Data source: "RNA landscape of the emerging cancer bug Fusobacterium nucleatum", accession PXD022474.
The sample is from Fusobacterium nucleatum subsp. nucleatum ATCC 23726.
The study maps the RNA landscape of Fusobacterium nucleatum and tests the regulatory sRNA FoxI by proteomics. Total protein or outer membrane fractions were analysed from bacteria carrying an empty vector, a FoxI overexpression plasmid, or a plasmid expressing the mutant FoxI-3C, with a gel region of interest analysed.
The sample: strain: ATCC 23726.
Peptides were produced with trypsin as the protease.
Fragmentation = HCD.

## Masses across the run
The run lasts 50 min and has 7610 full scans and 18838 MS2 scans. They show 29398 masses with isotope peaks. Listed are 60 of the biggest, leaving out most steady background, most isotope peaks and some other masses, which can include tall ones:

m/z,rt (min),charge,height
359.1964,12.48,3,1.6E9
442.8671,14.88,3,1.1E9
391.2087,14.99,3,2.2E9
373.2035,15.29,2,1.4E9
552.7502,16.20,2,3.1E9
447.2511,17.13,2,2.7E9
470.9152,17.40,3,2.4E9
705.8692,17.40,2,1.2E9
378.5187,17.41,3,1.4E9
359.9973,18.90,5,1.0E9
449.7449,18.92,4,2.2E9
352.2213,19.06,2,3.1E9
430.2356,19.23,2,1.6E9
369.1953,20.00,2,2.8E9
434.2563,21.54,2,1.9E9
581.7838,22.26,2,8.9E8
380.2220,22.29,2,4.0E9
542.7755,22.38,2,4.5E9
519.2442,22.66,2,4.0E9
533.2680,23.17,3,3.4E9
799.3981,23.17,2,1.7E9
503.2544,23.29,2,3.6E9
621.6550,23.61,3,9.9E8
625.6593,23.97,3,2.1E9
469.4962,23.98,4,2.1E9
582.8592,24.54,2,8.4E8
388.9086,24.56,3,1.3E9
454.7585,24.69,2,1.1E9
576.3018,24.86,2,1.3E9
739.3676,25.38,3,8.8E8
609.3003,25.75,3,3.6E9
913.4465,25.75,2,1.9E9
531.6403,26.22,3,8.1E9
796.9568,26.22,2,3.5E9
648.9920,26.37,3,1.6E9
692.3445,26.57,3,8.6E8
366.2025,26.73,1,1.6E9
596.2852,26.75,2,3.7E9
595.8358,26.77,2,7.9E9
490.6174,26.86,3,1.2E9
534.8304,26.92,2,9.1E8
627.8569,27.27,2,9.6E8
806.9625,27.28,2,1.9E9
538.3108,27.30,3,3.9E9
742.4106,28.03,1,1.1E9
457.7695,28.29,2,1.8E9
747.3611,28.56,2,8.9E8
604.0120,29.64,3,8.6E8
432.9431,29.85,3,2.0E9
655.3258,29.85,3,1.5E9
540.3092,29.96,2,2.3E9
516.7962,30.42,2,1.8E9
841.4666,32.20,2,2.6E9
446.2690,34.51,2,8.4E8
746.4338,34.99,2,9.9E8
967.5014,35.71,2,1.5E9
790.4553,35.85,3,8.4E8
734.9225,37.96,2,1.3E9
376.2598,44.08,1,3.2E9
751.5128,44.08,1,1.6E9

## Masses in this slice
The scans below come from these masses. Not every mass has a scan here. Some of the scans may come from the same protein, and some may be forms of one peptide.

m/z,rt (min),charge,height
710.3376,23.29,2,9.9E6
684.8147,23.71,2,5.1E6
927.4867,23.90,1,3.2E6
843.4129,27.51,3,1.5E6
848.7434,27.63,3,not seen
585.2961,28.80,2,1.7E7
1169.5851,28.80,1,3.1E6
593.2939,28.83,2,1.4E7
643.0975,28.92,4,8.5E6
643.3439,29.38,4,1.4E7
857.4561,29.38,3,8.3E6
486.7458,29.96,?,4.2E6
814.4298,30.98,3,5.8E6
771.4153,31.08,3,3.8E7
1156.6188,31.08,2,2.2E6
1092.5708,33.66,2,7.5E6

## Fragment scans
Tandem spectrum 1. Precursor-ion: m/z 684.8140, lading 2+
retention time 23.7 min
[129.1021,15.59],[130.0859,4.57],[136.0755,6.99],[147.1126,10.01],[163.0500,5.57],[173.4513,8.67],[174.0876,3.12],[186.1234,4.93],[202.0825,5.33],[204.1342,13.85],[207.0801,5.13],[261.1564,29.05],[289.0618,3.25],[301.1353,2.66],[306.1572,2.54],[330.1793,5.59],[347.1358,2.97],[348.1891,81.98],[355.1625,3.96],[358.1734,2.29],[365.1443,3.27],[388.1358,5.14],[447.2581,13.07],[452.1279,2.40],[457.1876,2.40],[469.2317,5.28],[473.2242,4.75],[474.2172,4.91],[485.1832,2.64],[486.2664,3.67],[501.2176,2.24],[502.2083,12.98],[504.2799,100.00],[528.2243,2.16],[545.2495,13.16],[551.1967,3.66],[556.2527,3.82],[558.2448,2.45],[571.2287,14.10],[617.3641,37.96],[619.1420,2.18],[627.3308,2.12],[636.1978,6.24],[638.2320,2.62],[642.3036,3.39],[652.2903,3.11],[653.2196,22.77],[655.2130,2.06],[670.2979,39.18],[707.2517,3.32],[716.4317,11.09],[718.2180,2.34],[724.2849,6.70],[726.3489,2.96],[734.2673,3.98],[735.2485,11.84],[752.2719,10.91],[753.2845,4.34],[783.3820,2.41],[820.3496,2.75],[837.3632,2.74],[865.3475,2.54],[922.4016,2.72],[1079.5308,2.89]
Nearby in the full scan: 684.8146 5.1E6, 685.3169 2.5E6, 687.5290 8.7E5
Sequences that fit:
1. NSYHC[+47.9847]VIGVSGGK (prob. 90%)
Protein: N-acetyl sugar amidotransferase (HMPREF0397_1941, D5RFF6)
Identified fragments: 129.1021 -> y1-H2O, 130.0859 -> y1-NH3, 136.0755 -> Imm-Y, 147.1126 -> y1, 174.0876 -> a2, 186.1234 -> y2-H2O, 202.0825 -> b2, 204.1342 -> y2, 261.1564 -> y3, 289.0618 -> int HC[+47.9847], 330.1793 -> y4-H2O, 347.1358 -> b3-H2O, 348.1891 -> y4, 365.1443 -> b3, 447.2581 -> y5, 452.1279 -> int YHC[+47.9847], 485.1832 -> b4-NH3, 486.2664 -> y6-H2O, 501.2176 -> int HC[+47.9847]VI, 502.2083 -> b4, 504.2799 -> y6, 551.1967 -> int YHC[+47.9847]V, 617.3641 -> y7, 716.4317 -> y8, 734.2673 -> b6-H2O, 735.2485 -> b6-NH3, 752.2719 -> b6, 837.3632 -> a7, 865.3475 -> b7

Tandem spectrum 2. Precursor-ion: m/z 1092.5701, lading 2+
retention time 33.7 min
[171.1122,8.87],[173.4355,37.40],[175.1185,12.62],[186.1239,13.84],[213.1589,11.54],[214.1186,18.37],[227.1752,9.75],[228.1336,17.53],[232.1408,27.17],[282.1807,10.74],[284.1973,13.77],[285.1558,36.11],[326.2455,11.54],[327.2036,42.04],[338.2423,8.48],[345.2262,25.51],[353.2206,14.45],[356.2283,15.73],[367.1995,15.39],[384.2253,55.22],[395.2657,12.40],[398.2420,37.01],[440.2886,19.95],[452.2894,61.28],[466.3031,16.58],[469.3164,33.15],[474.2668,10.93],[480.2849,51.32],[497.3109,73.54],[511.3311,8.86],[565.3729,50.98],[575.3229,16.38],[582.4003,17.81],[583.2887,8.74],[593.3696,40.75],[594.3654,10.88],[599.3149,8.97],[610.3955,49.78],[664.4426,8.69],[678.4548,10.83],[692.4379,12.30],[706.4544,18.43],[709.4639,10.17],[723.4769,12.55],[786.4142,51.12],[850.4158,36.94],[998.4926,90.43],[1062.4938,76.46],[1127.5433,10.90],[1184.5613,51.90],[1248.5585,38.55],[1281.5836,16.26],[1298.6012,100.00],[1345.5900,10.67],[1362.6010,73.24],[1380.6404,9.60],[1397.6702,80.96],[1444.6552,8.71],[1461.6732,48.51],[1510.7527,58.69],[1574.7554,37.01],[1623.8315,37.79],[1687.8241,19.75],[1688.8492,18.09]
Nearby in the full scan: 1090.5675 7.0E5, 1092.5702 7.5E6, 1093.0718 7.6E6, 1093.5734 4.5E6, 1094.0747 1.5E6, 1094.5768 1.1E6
Sequences that fit:
1. LGLNVLLVNGEPDQM[+15.9949]TEIGR (prob. 99%)
Protein: N-acetyl sugar amidotransferase (HMPREF0397_1941, D5RFF6)
Identified fragments: 171.1122 -> b2, 175.1185 -> y1, 186.1239 -> int NV-CO, 213.1589 -> int VL, 214.1186 -> int NV, 227.1752 -> int LL, 228.1336 -> int LN, 232.1408 -> y2, 284.1973 -> b3, 285.1558 -> int GLN, 326.2455 -> int VLL, 327.2036 -> int LNV, 345.2262 -> y3, 384.2253 -> int GLNV, 398.2420 -> b4, 440.2886 -> int LNVL, 469.3164 -> a5, 474.2668 -> y4, 480.2849 -> b5-NH3, 497.3109 -> b5, 575.3229 -> y5, 582.4003 -> a6, 593.3696 -> b6-NH3, 610.3955 -> b6, 706.4544 -> b7-NH3, 723.4769 -> b7, 786.4142 -> y7-CH4SO, 850.4158 -> y7, 998.4926 -> y9-CH4SO, 1062.4938 -> y9, 1127.5433 -> y10-CH4SO, 1184.5613 -> y11-CH4SO, 1248.5585 -> y11, 1298.6012 -> y12-CH4SO, 1345.5900 -> y12-NH3, 1362.6010 -> y12, 1397.6702 -> y13-CH4SO, 1444.6552 -> y13-NH3, 1461.6732 -> y13, 1510.7527 -> y14-CH4SO, 1574.7554 -> y14, 1623.8315 -> y15-CH4SO, 1687.8241 -> y15

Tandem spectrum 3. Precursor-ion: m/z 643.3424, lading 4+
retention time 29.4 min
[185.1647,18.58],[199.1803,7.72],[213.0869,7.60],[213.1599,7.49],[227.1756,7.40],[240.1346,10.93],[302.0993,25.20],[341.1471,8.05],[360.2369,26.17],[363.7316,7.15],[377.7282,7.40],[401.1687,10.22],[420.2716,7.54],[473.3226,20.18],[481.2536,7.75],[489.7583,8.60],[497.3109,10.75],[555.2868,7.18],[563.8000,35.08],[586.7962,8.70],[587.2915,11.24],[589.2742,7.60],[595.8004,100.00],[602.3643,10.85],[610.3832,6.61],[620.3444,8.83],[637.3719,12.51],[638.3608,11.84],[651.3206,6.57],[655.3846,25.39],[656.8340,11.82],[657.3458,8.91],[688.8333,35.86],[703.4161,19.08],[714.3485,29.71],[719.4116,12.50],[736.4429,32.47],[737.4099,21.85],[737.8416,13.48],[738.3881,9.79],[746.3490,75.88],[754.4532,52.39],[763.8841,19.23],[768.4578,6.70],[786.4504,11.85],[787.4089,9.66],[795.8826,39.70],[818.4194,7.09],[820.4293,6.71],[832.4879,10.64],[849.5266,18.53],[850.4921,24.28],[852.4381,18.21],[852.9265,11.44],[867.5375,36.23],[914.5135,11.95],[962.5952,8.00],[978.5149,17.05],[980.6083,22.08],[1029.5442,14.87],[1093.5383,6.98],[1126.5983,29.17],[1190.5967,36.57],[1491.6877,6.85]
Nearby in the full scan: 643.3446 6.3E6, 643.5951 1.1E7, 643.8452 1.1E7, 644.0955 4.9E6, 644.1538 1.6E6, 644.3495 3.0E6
Sequences that fit:
1. EKLGLNVLLVN[+0.9840]GEPDQM[+15.9949]TEIGRK (prob. 99%)
Protein: N-acetyl sugar amidotransferase (HMPREF0397_1941, D5RFF6)
Identified fragments: 185.1647 -> int VL-CO, 199.1803 -> int LL-CO, 213.0869 -> int PD, 213.1599 -> int VL, 227.1756 -> int LL, 240.1346 -> b2-H2O, 302.0993 -> int N[+0.9840]GE, 341.1471 -> int PDQ, 360.2369 -> y3, 377.7282 -> b7++, 401.1687 -> int VN[+0.9840]GE, 473.3226 -> y4, 481.2536 -> y8-NH3++, 489.7583 -> y8++, 563.8000 -> y10-CH4SO++, 586.7962 -> y10-H2O++, 587.2915 -> y10-NH3++, 595.8004 -> y10++, 602.3643 -> y5, 637.3719 -> b6-H2O, 638.3608 -> b6-NH3, 651.3206 -> y11-H2O++, 655.3846 -> b6, 656.8340 -> y12-CH4SO++, 688.8333 -> y12++, 703.4161 -> y6, 714.3485 -> y13-CH4SO++, 736.4429 -> b7-H2O, 737.8416 -> y13-NH3++, 746.3490 -> y13++, 754.4532 -> b7, 763.8841 -> y14-CH4SO++, 786.4504 -> y7-CH4SO, 795.8826 -> y14++, 849.5266 -> b8-H2O, 867.5375 -> b8, 914.5135 -> y8-CH4SO, 978.5149 -> y8, 1029.5442 -> y9-CH4SO, 1093.5383 -> y9, 1126.5983 -> y10-CH4SO, 1190.5967 -> y10, 1491.6877 -> y13

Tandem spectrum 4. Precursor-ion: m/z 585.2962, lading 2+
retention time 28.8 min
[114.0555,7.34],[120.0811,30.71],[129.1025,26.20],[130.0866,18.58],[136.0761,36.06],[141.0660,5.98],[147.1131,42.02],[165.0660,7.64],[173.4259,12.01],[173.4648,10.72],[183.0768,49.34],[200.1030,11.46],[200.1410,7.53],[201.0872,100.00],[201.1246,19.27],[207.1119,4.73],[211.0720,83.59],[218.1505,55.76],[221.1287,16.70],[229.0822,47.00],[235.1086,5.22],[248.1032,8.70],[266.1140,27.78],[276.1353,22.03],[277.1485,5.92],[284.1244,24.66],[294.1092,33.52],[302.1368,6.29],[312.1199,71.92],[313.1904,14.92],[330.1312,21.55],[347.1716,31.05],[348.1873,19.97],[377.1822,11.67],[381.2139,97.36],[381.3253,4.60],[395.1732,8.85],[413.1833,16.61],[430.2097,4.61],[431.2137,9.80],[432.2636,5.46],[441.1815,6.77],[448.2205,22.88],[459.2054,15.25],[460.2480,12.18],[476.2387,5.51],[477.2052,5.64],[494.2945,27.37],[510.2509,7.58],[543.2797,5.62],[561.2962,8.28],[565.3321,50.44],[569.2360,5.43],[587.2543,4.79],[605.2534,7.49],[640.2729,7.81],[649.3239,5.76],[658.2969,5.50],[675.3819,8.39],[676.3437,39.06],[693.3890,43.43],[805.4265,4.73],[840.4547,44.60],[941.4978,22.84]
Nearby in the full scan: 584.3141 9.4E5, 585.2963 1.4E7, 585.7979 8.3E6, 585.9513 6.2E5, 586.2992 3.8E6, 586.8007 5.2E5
Sequences that fit:
1. [+26.0157]-DSTFQAIYAK (prob. 90%)
Protein: N-acetyl sugar amidotransferase (HMPREF0397_1941, D5RFF6)
Identified fragments: 114.0555 -> a1, 120.0811 -> Imm-F, 129.1025 -> y1-H2O, 130.0866 -> y1-NH3, 136.0761 -> Imm-Y, 147.1131 -> y1, 200.1030 -> int QA, 200.1410 -> y2-H2O, 201.0872 -> a2, 201.1246 -> y2-NH3, 207.1119 -> int YA-CO, 211.0720 -> b2-H2O, 218.1505 -> y2, 229.0822 -> b2, 235.1086 -> int YA, 276.1353 -> int FQ, 302.1368 -> a3, 312.1199 -> b3-H2O, 330.1312 -> b3, 347.1716 -> int FQA, 377.1822 -> int TFQ, 381.2139 -> y3, 448.2205 -> int TFQA, 477.2052 -> b4, 494.2945 -> y4, 565.3321 -> y5, 587.2543 -> b5-H2O, 605.2534 -> b5, 693.3890 -> y6, 840.4547 -> y7, 941.4978 -> y8

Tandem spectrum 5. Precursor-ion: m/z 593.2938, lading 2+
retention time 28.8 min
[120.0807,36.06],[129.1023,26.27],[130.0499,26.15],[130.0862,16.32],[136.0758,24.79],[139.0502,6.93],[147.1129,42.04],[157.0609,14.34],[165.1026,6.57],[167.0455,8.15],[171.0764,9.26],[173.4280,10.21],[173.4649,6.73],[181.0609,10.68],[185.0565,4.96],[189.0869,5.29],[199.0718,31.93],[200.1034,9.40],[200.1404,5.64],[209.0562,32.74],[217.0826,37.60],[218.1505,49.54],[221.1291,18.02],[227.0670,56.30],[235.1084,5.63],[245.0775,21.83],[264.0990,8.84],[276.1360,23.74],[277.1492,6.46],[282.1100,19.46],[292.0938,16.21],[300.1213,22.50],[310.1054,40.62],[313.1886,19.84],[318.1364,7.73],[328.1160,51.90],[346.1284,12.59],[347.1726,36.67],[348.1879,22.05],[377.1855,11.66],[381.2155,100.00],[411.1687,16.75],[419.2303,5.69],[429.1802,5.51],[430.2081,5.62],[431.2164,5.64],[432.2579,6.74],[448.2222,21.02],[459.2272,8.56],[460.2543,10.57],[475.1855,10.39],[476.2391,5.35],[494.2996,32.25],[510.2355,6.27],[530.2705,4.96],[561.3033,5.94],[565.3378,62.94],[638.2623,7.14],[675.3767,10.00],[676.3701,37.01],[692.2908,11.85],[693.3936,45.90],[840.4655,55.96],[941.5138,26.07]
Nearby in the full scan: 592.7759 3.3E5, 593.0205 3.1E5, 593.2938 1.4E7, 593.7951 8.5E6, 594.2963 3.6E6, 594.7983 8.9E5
Against scan 4, this peptide measures about 16.00 Da heavier. Shared peaks include that scan's y1, y2, y3, y4, y5, y6, y7 and y8. Moved by the same mass: scan 4's b2 to 245.0775, b3 to 346.1284.
Sequences that fit:
1. [+42.0106]-DSTFQAIYAK (prob. 90%)
Protein: N-acetyl sugar amidotransferase (HMPREF0397_1941, D5RFF6)
Identified fragments: 120.0807 -> Imm-F, 129.1023 -> y1-H2O, 130.0499 -> a1, 130.0862 -> y1-NH3, 136.0758 -> Imm-Y, 147.1129 -> y1, 171.0764 -> int ST-H2O, 189.0869 -> int ST, 200.1034 -> int QA, 200.1404 -> y2-H2O, 217.0826 -> a2, 218.1505 -> y2, 227.0670 -> b2-H2O, 235.1084 -> int YA, 245.0775 -> b2, 276.1360 -> int FQ, 313.1886 -> int QAI, 328.1160 -> b3-H2O, 346.1284 -> b3, 347.1726 -> int FQA, 377.1855 -> int TFQ, 381.2155 -> y3, 419.2303 -> int AIYA, 448.2222 -> int TFQA, 460.2543 -> int FQAI, 475.1855 -> b4-H2O, 494.2996 -> y4, 565.3378 -> y5, 676.3701 -> y6-NH3, 692.2908 -> b6, 693.3936 -> y6, 840.4655 -> y7, 941.5138 -> y8

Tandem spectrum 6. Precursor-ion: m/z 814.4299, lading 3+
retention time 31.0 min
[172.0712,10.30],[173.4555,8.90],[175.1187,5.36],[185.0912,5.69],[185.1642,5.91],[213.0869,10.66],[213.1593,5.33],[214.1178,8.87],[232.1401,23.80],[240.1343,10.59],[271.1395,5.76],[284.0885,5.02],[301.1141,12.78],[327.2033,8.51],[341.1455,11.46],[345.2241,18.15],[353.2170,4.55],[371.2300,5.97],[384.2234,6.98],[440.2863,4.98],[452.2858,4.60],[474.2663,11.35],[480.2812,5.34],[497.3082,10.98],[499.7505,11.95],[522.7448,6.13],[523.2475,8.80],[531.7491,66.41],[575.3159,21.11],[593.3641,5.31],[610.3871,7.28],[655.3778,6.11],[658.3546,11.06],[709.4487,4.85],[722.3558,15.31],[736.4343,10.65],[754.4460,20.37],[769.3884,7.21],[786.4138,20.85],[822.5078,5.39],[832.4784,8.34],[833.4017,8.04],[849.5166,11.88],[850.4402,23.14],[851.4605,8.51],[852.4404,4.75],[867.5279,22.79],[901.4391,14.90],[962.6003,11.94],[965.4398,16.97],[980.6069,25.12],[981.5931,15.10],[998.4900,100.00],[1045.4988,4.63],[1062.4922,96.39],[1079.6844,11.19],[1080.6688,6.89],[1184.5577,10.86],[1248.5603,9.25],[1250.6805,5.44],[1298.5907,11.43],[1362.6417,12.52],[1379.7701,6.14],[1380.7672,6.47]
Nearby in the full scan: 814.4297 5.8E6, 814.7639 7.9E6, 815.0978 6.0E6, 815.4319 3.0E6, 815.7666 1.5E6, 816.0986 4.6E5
Against scan 2, the neutral mass is about 257.14 Da heavier. Recurring here: scan 2's y1, y2, y3, y4, y5, y9 and y11. Moved by the same mass: scan 2's b4 to 655.3778 (b6 here), b5 to 754.4460 (b7 here), b6 to 867.5279 (b8 here), b7 to 980.6069 (b9 here).
Sequences that fit:
1. EKLGLNVLLVNGEPDQM[+15.9949]TEIGR (prob. 99%)
Protein: N-acetyl sugar amidotransferase (HMPREF0397_1941, D5RFF6)
Identified fragments: 172.0712 -> int NG, 175.1187 -> y1, 185.0912 -> int PD-CO, 185.1642 -> int VL-CO, 213.0869 -> int PD, 213.1593 -> int VL, 214.1178 -> int NV, 232.1401 -> y2, 240.1343 -> b2-H2O, 271.1395 -> int VNG, 301.1141 -> int NGE, 327.2033 -> int LNV, 341.1455 -> int PDQ, 345.2241 -> y3, 353.2170 -> b3-H2O, 371.2300 -> b3, 384.2234 -> int GLNV, 440.2863 -> int LNVL, 474.2663 -> y4, 499.7505 -> y9-CH4SO++, 522.7448 -> y9-H2O++, 531.7491 -> y9++, 575.3159 -> y5, 655.3778 -> b6, 658.3546 -> y6-CH4SO, 722.3558 -> y6, 736.4343 -> b7-H2O, 754.4460 -> b7, 786.4138 -> y7-CH4SO, 849.5166 -> b8-H2O, 851.4605 -> b16-H2O++, 867.5279 -> b8, 901.4391 -> y8-CH4SO, 962.6003 -> b9-H2O, 965.4398 -> y8, 980.6069 -> b9, 998.4900 -> y9-CH4SO, 1062.4922 -> y9, 1079.6844 -> b10, 1184.5577 -> y11-CH4SO, 1248.5603 -> y11, 1298.5907 -> y12-CH4SO, 1379.7701 -> b13, 1380.7672 -> b13 isotope

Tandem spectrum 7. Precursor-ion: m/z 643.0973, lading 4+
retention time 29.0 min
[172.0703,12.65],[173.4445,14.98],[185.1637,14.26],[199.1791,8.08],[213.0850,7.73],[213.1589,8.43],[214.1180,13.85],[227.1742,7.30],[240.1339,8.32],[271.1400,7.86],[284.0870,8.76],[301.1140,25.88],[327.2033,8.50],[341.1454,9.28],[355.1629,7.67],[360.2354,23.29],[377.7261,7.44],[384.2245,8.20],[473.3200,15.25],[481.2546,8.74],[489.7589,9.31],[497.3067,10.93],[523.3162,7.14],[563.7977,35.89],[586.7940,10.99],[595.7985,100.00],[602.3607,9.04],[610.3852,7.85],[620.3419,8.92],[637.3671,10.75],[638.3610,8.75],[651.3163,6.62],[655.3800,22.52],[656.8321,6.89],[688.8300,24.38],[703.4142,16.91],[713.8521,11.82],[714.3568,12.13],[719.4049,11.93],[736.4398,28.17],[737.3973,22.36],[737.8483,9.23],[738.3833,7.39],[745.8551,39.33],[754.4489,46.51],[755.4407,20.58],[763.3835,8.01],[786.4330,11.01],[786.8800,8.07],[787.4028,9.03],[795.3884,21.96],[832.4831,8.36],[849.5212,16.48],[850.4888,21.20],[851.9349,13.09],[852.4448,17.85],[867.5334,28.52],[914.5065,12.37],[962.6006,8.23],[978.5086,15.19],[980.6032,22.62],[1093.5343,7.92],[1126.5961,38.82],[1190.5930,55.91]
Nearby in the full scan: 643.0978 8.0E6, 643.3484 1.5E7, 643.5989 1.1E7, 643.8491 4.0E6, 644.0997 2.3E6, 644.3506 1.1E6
Compared with scan 3, this peptide measures about 0.98 Da lighter. Recurring here: scan 3's y5, y6, y8, y8++, y9, y10, y10++ and y12++. Moved by the same mass, divided by the ion's charge: scan 3's y13++ to 745.8551, y14++ to 795.3884.
Sequences that fit:
1. EKLGLNVLLVNGEPDQM[+15.9949]TEIGRK (prob. 99%)
Protein: N-acetyl sugar amidotransferase (HMPREF0397_1941, D5RFF6)
Identified fragments: 185.1637 -> int VL-CO, 213.1589 -> int VL, 214.1180 -> int NV, 227.1742 -> int LL, 240.1339 -> b2-H2O, 271.1400 -> int VNG, 301.1140 -> int NGE, 327.2033 -> int LNV, 341.1454 -> int PDQ, 360.2354 -> y3, 377.7261 -> b7++, 384.2245 -> int GLNV, 473.3200 -> y4, 489.7589 -> y8++, 523.3162 -> b5-H2O, 563.7977 -> y10-CH4SO++, 586.7940 -> y10-H2O++, 595.7985 -> y10++, 602.3607 -> y5, 637.3671 -> b6-H2O, 638.3610 -> b6-NH3, 651.3163 -> y11-H2O++, 655.3800 -> b6, 656.8321 -> y12-CH4SO++, 688.8300 -> y12++, 703.4142 -> y6, 713.8521 -> y13-CH4SO++, 714.3568 -> y13-CH4SO++ isotope, 736.4398 -> b7-H2O, 745.8551 -> y13++, 754.4489 -> b7, 763.3835 -> y14-CH4SO++, 786.8800 -> y14-NH3++, 795.3884 -> y14++, 849.5212 -> b8-H2O, 851.9349 -> y15++, 867.5334 -> b8, 914.5065 -> y8-CH4SO, 962.6006 -> b9-H2O, 978.5086 -> y8, 980.6032 -> b9, 1093.5343 -> y9, 1126.5961 -> y10-CH4SO, 1190.5930 -> y10

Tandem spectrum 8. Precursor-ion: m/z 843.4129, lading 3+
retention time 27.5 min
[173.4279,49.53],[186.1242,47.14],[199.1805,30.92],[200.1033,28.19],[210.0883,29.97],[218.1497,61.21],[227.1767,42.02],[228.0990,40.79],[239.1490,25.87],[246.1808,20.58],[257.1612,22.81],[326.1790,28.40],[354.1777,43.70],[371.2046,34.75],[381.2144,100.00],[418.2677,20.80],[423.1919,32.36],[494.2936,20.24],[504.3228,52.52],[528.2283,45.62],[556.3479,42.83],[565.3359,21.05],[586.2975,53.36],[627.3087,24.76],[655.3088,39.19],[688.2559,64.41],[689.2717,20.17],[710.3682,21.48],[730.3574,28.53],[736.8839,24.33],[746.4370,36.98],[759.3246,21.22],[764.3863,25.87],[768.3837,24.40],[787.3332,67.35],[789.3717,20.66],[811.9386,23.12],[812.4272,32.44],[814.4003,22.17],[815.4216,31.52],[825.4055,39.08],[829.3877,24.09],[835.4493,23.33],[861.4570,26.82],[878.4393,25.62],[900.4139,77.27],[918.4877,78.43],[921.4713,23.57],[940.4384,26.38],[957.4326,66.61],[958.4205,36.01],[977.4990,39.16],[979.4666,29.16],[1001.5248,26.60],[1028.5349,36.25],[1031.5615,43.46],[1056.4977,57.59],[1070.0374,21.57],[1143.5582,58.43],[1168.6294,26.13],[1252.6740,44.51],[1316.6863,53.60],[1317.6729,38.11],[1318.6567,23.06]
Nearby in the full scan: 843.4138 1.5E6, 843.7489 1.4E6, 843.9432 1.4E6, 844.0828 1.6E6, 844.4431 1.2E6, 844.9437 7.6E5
Against scan 4, the neutral mass is about 1358.64 Da heavier. Recurring here: scan 4's y2, y3, y4 and y5.
Sequences that fit:
1. [+26.0157]-NSYHC[+57.0215]VIGVSGGKDSTFQAIYAK (prob. 85%)
Protein: N-acetyl sugar amidotransferase (HMPREF0397_1941, D5RFF6)
Identified fragments: 200.1033 -> a2, 210.0883 -> b2-H2O, 218.1497 -> y2, 228.0990 -> b2, 381.2144 -> y3, 494.2936 -> y4, 528.2283 -> b4, 565.3359 -> y5, 688.2559 -> b5, 736.8839 -> y14++, 759.3246 -> a6, 787.3332 -> b6, 900.4139 -> b7, 957.4326 -> b8, 1028.5349 -> y9, 1056.4977 -> b9, 1143.5582 -> y10

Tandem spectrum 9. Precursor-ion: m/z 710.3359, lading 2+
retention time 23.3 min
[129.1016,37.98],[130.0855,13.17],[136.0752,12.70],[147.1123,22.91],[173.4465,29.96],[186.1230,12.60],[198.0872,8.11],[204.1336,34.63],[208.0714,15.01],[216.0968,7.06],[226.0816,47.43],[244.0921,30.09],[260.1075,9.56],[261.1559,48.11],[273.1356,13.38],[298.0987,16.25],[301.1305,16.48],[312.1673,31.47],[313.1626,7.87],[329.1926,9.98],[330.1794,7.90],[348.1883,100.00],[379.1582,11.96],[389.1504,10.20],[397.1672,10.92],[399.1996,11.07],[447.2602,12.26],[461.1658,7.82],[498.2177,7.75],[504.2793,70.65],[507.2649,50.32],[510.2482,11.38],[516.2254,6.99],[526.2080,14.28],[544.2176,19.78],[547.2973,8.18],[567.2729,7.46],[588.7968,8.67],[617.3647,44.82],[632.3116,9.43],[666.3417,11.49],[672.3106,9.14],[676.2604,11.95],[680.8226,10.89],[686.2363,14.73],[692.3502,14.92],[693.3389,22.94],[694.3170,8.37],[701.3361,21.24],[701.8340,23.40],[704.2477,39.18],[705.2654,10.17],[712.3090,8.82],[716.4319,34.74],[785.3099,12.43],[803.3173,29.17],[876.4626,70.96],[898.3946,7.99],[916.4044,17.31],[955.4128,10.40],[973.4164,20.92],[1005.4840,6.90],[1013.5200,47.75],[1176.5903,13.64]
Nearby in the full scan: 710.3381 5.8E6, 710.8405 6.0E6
Relative to scan 1, this peptide measures about 51.04 Da heavier. Recurring here: that scan's y1, y2, y3, y4, y5, y6, y7 and y8. Moved by the same mass: that scan's b6 to 803.3173, b7 to 916.4044.
Sequences that fit:
1. [+42.0106]-NSYHC[+57.0215]VIGVSGGK (prob. 90%)
Protein: N-acetyl sugar amidotransferase (HMPREF0397_1941, D5RFF6)
Identified fragments: 129.1016 -> y1-H2O, 130.0855 -> y1-NH3, 136.0752 -> Imm-Y, 147.1123 -> y1, 186.1230 -> y2-H2O, 204.1336 -> y2, 216.0968 -> a2, 226.0816 -> b2-H2O, 244.0921 -> b2, 260.1075 -> int C[+57.0215]V, 261.1559 -> y3, 273.1356 -> int YH-CO, 298.0987 -> int HC[+57.0215], 301.1305 -> int YH, 330.1794 -> y4-H2O, 348.1883 -> y4, 379.1582 -> a3, 389.1504 -> b3-H2O, 397.1672 -> int HC[+57.0215]V, 447.2602 -> y5, 504.2793 -> y6, 507.2649 -> y10++, 510.2482 -> int HC[+57.0215]VI, 516.2254 -> a4, 526.2080 -> b4-H2O, 544.2176 -> b4, 588.7968 -> y11++, 617.3647 -> y7, 632.3116 -> y12++, 686.2363 -> b5-H2O, 701.3361 -> precursor-H2O++, 701.8340 -> precursor-NH3++, 704.2477 -> b5, 716.4319 -> y8, 785.3099 -> b6-H2O, 803.3173 -> b6, 876.4626 -> y9, 898.3946 -> b7-H2O, 916.4044 -> b7, 955.4128 -> b8-H2O, 973.4164 -> b8, 1013.5200 -> y10, 1176.5903 -> y11

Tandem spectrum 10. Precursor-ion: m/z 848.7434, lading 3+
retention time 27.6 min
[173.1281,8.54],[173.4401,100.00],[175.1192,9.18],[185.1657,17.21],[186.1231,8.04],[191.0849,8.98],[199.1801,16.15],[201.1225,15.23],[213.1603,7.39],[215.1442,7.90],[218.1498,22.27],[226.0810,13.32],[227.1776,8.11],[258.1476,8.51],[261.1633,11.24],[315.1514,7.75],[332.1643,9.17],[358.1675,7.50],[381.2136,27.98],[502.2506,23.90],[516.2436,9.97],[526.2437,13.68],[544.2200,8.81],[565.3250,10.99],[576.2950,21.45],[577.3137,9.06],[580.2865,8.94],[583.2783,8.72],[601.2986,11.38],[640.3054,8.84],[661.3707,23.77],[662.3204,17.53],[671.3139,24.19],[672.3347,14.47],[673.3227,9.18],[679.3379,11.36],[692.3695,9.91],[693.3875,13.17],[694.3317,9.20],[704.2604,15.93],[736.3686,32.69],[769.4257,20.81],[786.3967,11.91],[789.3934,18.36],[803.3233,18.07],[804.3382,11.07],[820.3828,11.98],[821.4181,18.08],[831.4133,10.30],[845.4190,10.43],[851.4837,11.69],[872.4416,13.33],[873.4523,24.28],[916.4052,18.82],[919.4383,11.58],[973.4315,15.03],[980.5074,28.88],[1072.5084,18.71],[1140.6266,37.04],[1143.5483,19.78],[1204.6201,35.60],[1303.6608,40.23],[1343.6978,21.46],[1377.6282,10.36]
Sequences that fit:
1. [+42.0106]-NSYHC[+57.0215]VIGVSGGKDSTFQAIYAK (prob. 30%)
Protein: N-acetyl sugar amidotransferase (HMPREF0397_1941, D5RFF6), if the peptide is right
Identified fragments: 201.1225 -> y2-NH3, 218.1498 -> y2, 226.0810 -> b2-H2O, 381.2136 -> y3, 544.2200 -> b4, 565.3250 -> y5, 693.3875 -> y6, 786.3967 -> y15++, 803.3233 -> b6, 916.4052 -> b7, 973.4315 -> b8, 1072.5084 -> b9, 1143.5483 -> y10

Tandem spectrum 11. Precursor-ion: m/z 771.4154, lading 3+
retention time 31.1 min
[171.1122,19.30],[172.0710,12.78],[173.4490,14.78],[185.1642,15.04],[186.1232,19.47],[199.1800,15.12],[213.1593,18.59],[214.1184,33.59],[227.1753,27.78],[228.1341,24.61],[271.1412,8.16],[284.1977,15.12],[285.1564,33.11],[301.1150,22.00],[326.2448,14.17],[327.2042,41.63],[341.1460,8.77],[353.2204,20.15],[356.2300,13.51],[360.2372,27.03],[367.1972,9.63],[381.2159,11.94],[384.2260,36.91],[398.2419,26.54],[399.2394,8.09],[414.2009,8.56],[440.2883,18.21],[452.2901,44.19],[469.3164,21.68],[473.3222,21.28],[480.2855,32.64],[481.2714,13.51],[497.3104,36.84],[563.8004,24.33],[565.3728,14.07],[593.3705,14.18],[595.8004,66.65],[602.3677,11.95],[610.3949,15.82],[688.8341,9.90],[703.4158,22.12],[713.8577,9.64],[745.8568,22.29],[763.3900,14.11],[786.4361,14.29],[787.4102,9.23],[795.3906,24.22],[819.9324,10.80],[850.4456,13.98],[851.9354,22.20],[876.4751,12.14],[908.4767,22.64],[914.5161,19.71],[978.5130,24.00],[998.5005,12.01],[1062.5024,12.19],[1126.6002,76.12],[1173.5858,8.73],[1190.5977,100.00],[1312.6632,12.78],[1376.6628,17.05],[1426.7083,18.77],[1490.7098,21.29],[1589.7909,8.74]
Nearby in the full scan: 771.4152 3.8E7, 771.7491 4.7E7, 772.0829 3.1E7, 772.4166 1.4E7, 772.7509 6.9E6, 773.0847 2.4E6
Against scan 2, the neutral mass is about 128.10 Da heavier. The peaks in common include scan 2's b2, b3, b4, b5 and b6. Moved by the same mass: scan 2's y2 to 360.2372 (y3 here), y3 to 473.3222 (y4 here), y4 to 602.3677 (y5 here), y5 to 703.4158 (y6 here), y7 to 978.5130 (y8 here).
Sequences that fit:
1. LGLNVLLVNGEPDQM[+15.9949]TEIGRK (prob. 99%)
Protein: N-acetyl sugar amidotransferase (HMPREF0397_1941, D5RFF6)
Identified fragments: 171.1122 -> b2, 214.1184 -> int NV, 227.1753 -> int LL, 228.1341 -> int LN, 271.1412 -> int VNG, 284.1977 -> b3, 285.1564 -> int GLN, 301.1150 -> int NGE, 326.2448 -> int VLL, 327.2042 -> int LNV, 341.1460 -> int PDQ, 360.2372 -> y3, 381.2159 -> b4-NH3, 384.2260 -> int GLNV, 398.2419 -> b4, 440.2883 -> int LNVL, 469.3164 -> a5, 473.3222 -> y4, 480.2855 -> b5-NH3, 497.3104 -> b5, 563.8004 -> y10-CH4SO++, 593.3705 -> b6-NH3, 595.8004 -> y10++, 602.3677 -> y5, 610.3949 -> b6, 688.8341 -> y12++, 703.4158 -> y6, 713.8577 -> y13-CH4SO++, 745.8568 -> y13++, 763.3900 -> y14-CH4SO++, 795.3906 -> y14++, 819.9324 -> y15-CH4SO++, 850.4456 -> y7, 851.9354 -> y15++, 876.4751 -> y16-CH4SO++, 908.4767 -> y16++, 914.5161 -> y8-CH4SO, 978.5130 -> y8, 1126.6002 -> y10-CH4SO, 1173.5858 -> y10-NH3, 1190.5977 -> y10, 1312.6632 -> y12-CH4SO, 1376.6628 -> y12, 1426.7083 -> y13-CH4SO, 1490.7098 -> y13, 1589.7909 -> y14

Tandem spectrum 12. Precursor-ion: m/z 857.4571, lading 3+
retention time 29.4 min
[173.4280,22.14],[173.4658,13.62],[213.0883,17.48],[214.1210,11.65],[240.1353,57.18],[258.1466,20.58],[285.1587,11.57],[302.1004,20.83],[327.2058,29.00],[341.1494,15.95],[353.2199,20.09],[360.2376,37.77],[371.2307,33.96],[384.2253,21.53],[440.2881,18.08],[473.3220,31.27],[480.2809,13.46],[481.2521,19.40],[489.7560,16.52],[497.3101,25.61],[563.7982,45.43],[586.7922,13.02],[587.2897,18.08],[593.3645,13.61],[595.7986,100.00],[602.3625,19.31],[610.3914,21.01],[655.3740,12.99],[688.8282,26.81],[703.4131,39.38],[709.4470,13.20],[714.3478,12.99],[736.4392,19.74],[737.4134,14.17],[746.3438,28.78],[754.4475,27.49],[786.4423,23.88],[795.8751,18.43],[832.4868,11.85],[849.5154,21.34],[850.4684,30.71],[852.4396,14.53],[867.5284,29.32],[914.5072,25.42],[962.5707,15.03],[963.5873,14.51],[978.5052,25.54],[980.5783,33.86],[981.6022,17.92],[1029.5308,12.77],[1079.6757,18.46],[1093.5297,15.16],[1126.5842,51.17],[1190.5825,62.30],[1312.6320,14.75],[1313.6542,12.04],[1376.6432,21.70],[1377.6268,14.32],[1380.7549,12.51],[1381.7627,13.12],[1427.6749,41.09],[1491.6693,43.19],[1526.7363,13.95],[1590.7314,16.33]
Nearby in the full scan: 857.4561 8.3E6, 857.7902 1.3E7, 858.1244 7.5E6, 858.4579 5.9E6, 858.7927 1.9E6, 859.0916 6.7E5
The same neutral mass as scan 3, at another charge and at about the same time. Shared peaks include that scan's y8++, y9, y10, y10++, y12++, y13, y13++ and y14++.
Sequences that fit:
1. EKLGLNVLLVN[+0.9840]GEPDQM[+15.9949]TEIGRK (prob. 99%)
Protein: N-acetyl sugar amidotransferase (HMPREF0397_1941, D5RFF6)
Identified fragments: 213.0883 -> int PD, 214.1210 -> int NV, 240.1353 -> b2-H2O, 258.1466 -> b2, 285.1587 -> int GLN, 302.1004 -> int N[+0.9840]GE, 327.2058 -> int LNV, 353.2199 -> b3-H2O, 360.2376 -> y3, 371.2307 -> b3, 384.2253 -> int GLNV, 440.2881 -> int LNVL, 473.3220 -> y4, 489.7560 -> y8++, 563.7982 -> y10-CH4SO++, 586.7922 -> y10-H2O++, 587.2897 -> y10-NH3++, 595.7986 -> y10++, 602.3625 -> y5, 655.3740 -> b6, 688.8282 -> y12++, 703.4131 -> y6, 736.4392 -> b7-H2O, 737.4134 -> b7-NH3, 746.3438 -> y13++, 754.4475 -> b7, 786.4423 -> y7-CH4SO, 795.8751 -> y14++, 849.5154 -> b8-H2O, 852.4396 -> b16-NH3++, 867.5284 -> b8, 914.5072 -> y8-CH4SO, 963.5873 -> b9-NH3, 978.5052 -> y8, 1029.5308 -> y9-CH4SO, 1079.6757 -> b10, 1093.5297 -> y9, 1126.5842 -> y10-CH4SO, 1190.5825 -> y10, 1376.6432 -> y12, 1380.7549 -> b13, 1381.7627 -> b13 isotope, 1427.6749 -> y13-CH4SO, 1491.6693 -> y13, 1526.7363 -> y14-CH4SO, 1590.7314 -> y14

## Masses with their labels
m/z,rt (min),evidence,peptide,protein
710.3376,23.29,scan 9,[+42.0106]-NSYHC[+57.0215]VIGVSGGK,N-acetyl sugar amidotransferase (D5RFF6)
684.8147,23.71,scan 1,NSYHC[+47.9847]VIGVSGGK,N-acetyl sugar amidotransferase (D5RFF6)
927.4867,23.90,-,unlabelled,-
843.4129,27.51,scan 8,[+26.0157]-NSYHC[+57.0215]VIGVSGGKDSTFQAIYAK,N-acetyl sugar amidotransferase (D5RFF6)
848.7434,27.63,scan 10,[+42.0106]-NSYHC[+57.0215]VIGVSGGKDSTFQAIYAK (only a guess),"N-acetyl sugar amidotransferase (D5RFF6), if the peptide is right"
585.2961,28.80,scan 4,[+26.0157]-DSTFQAIYAK,N-acetyl sugar amidotransferase (D5RFF6)
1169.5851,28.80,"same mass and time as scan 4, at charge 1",[+26.0157]-DSTFQAIYAK,N-acetyl sugar amidotransferase (D5RFF6)
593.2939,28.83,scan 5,[+42.0106]-DSTFQAIYAK,N-acetyl sugar amidotransferase (D5RFF6)
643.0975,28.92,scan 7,EKLGLNVLLVNGEPDQM[+15.9949]TEIGRK,N-acetyl sugar amidotransferase (D5RFF6)
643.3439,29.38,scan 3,EKLGLNVLLVN[+0.9840]GEPDQM[+15.9949]TEIGRK,N-acetyl sugar amidotransferase (D5RFF6)
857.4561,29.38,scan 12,EKLGLNVLLVN[+0.9840]GEPDQM[+15.9949]TEIGRK,N-acetyl sugar amidotransferase (D5RFF6)
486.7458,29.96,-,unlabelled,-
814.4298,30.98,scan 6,EKLGLNVLLVNGEPDQM[+15.9949]TEIGR,N-acetyl sugar amidotransferase (D5RFF6)
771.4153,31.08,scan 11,LGLNVLLVNGEPDQM[+15.9949]TEIGRK,N-acetyl sugar amidotransferase (D5RFF6)
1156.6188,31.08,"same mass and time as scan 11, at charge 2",LGLNVLLVNGEPDQM[+15.9949]TEIGRK,N-acetyl sugar amidotransferase (D5RFF6)
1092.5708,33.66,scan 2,LGLNVLLVNGEPDQM[+15.9949]TEIGR,N-acetyl sugar amidotransferase (D5RFF6)

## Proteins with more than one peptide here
- Scans 1, 2, 3, 4, 5, 6, 7, 8, 9, 11 and 12: 7 peptides of N-acetyl sugar amidotransferase (HMPREF0397_1941, D5RFF6). These scans cover residues 58-103 of its 374 residues. Scan 10 may belong here too.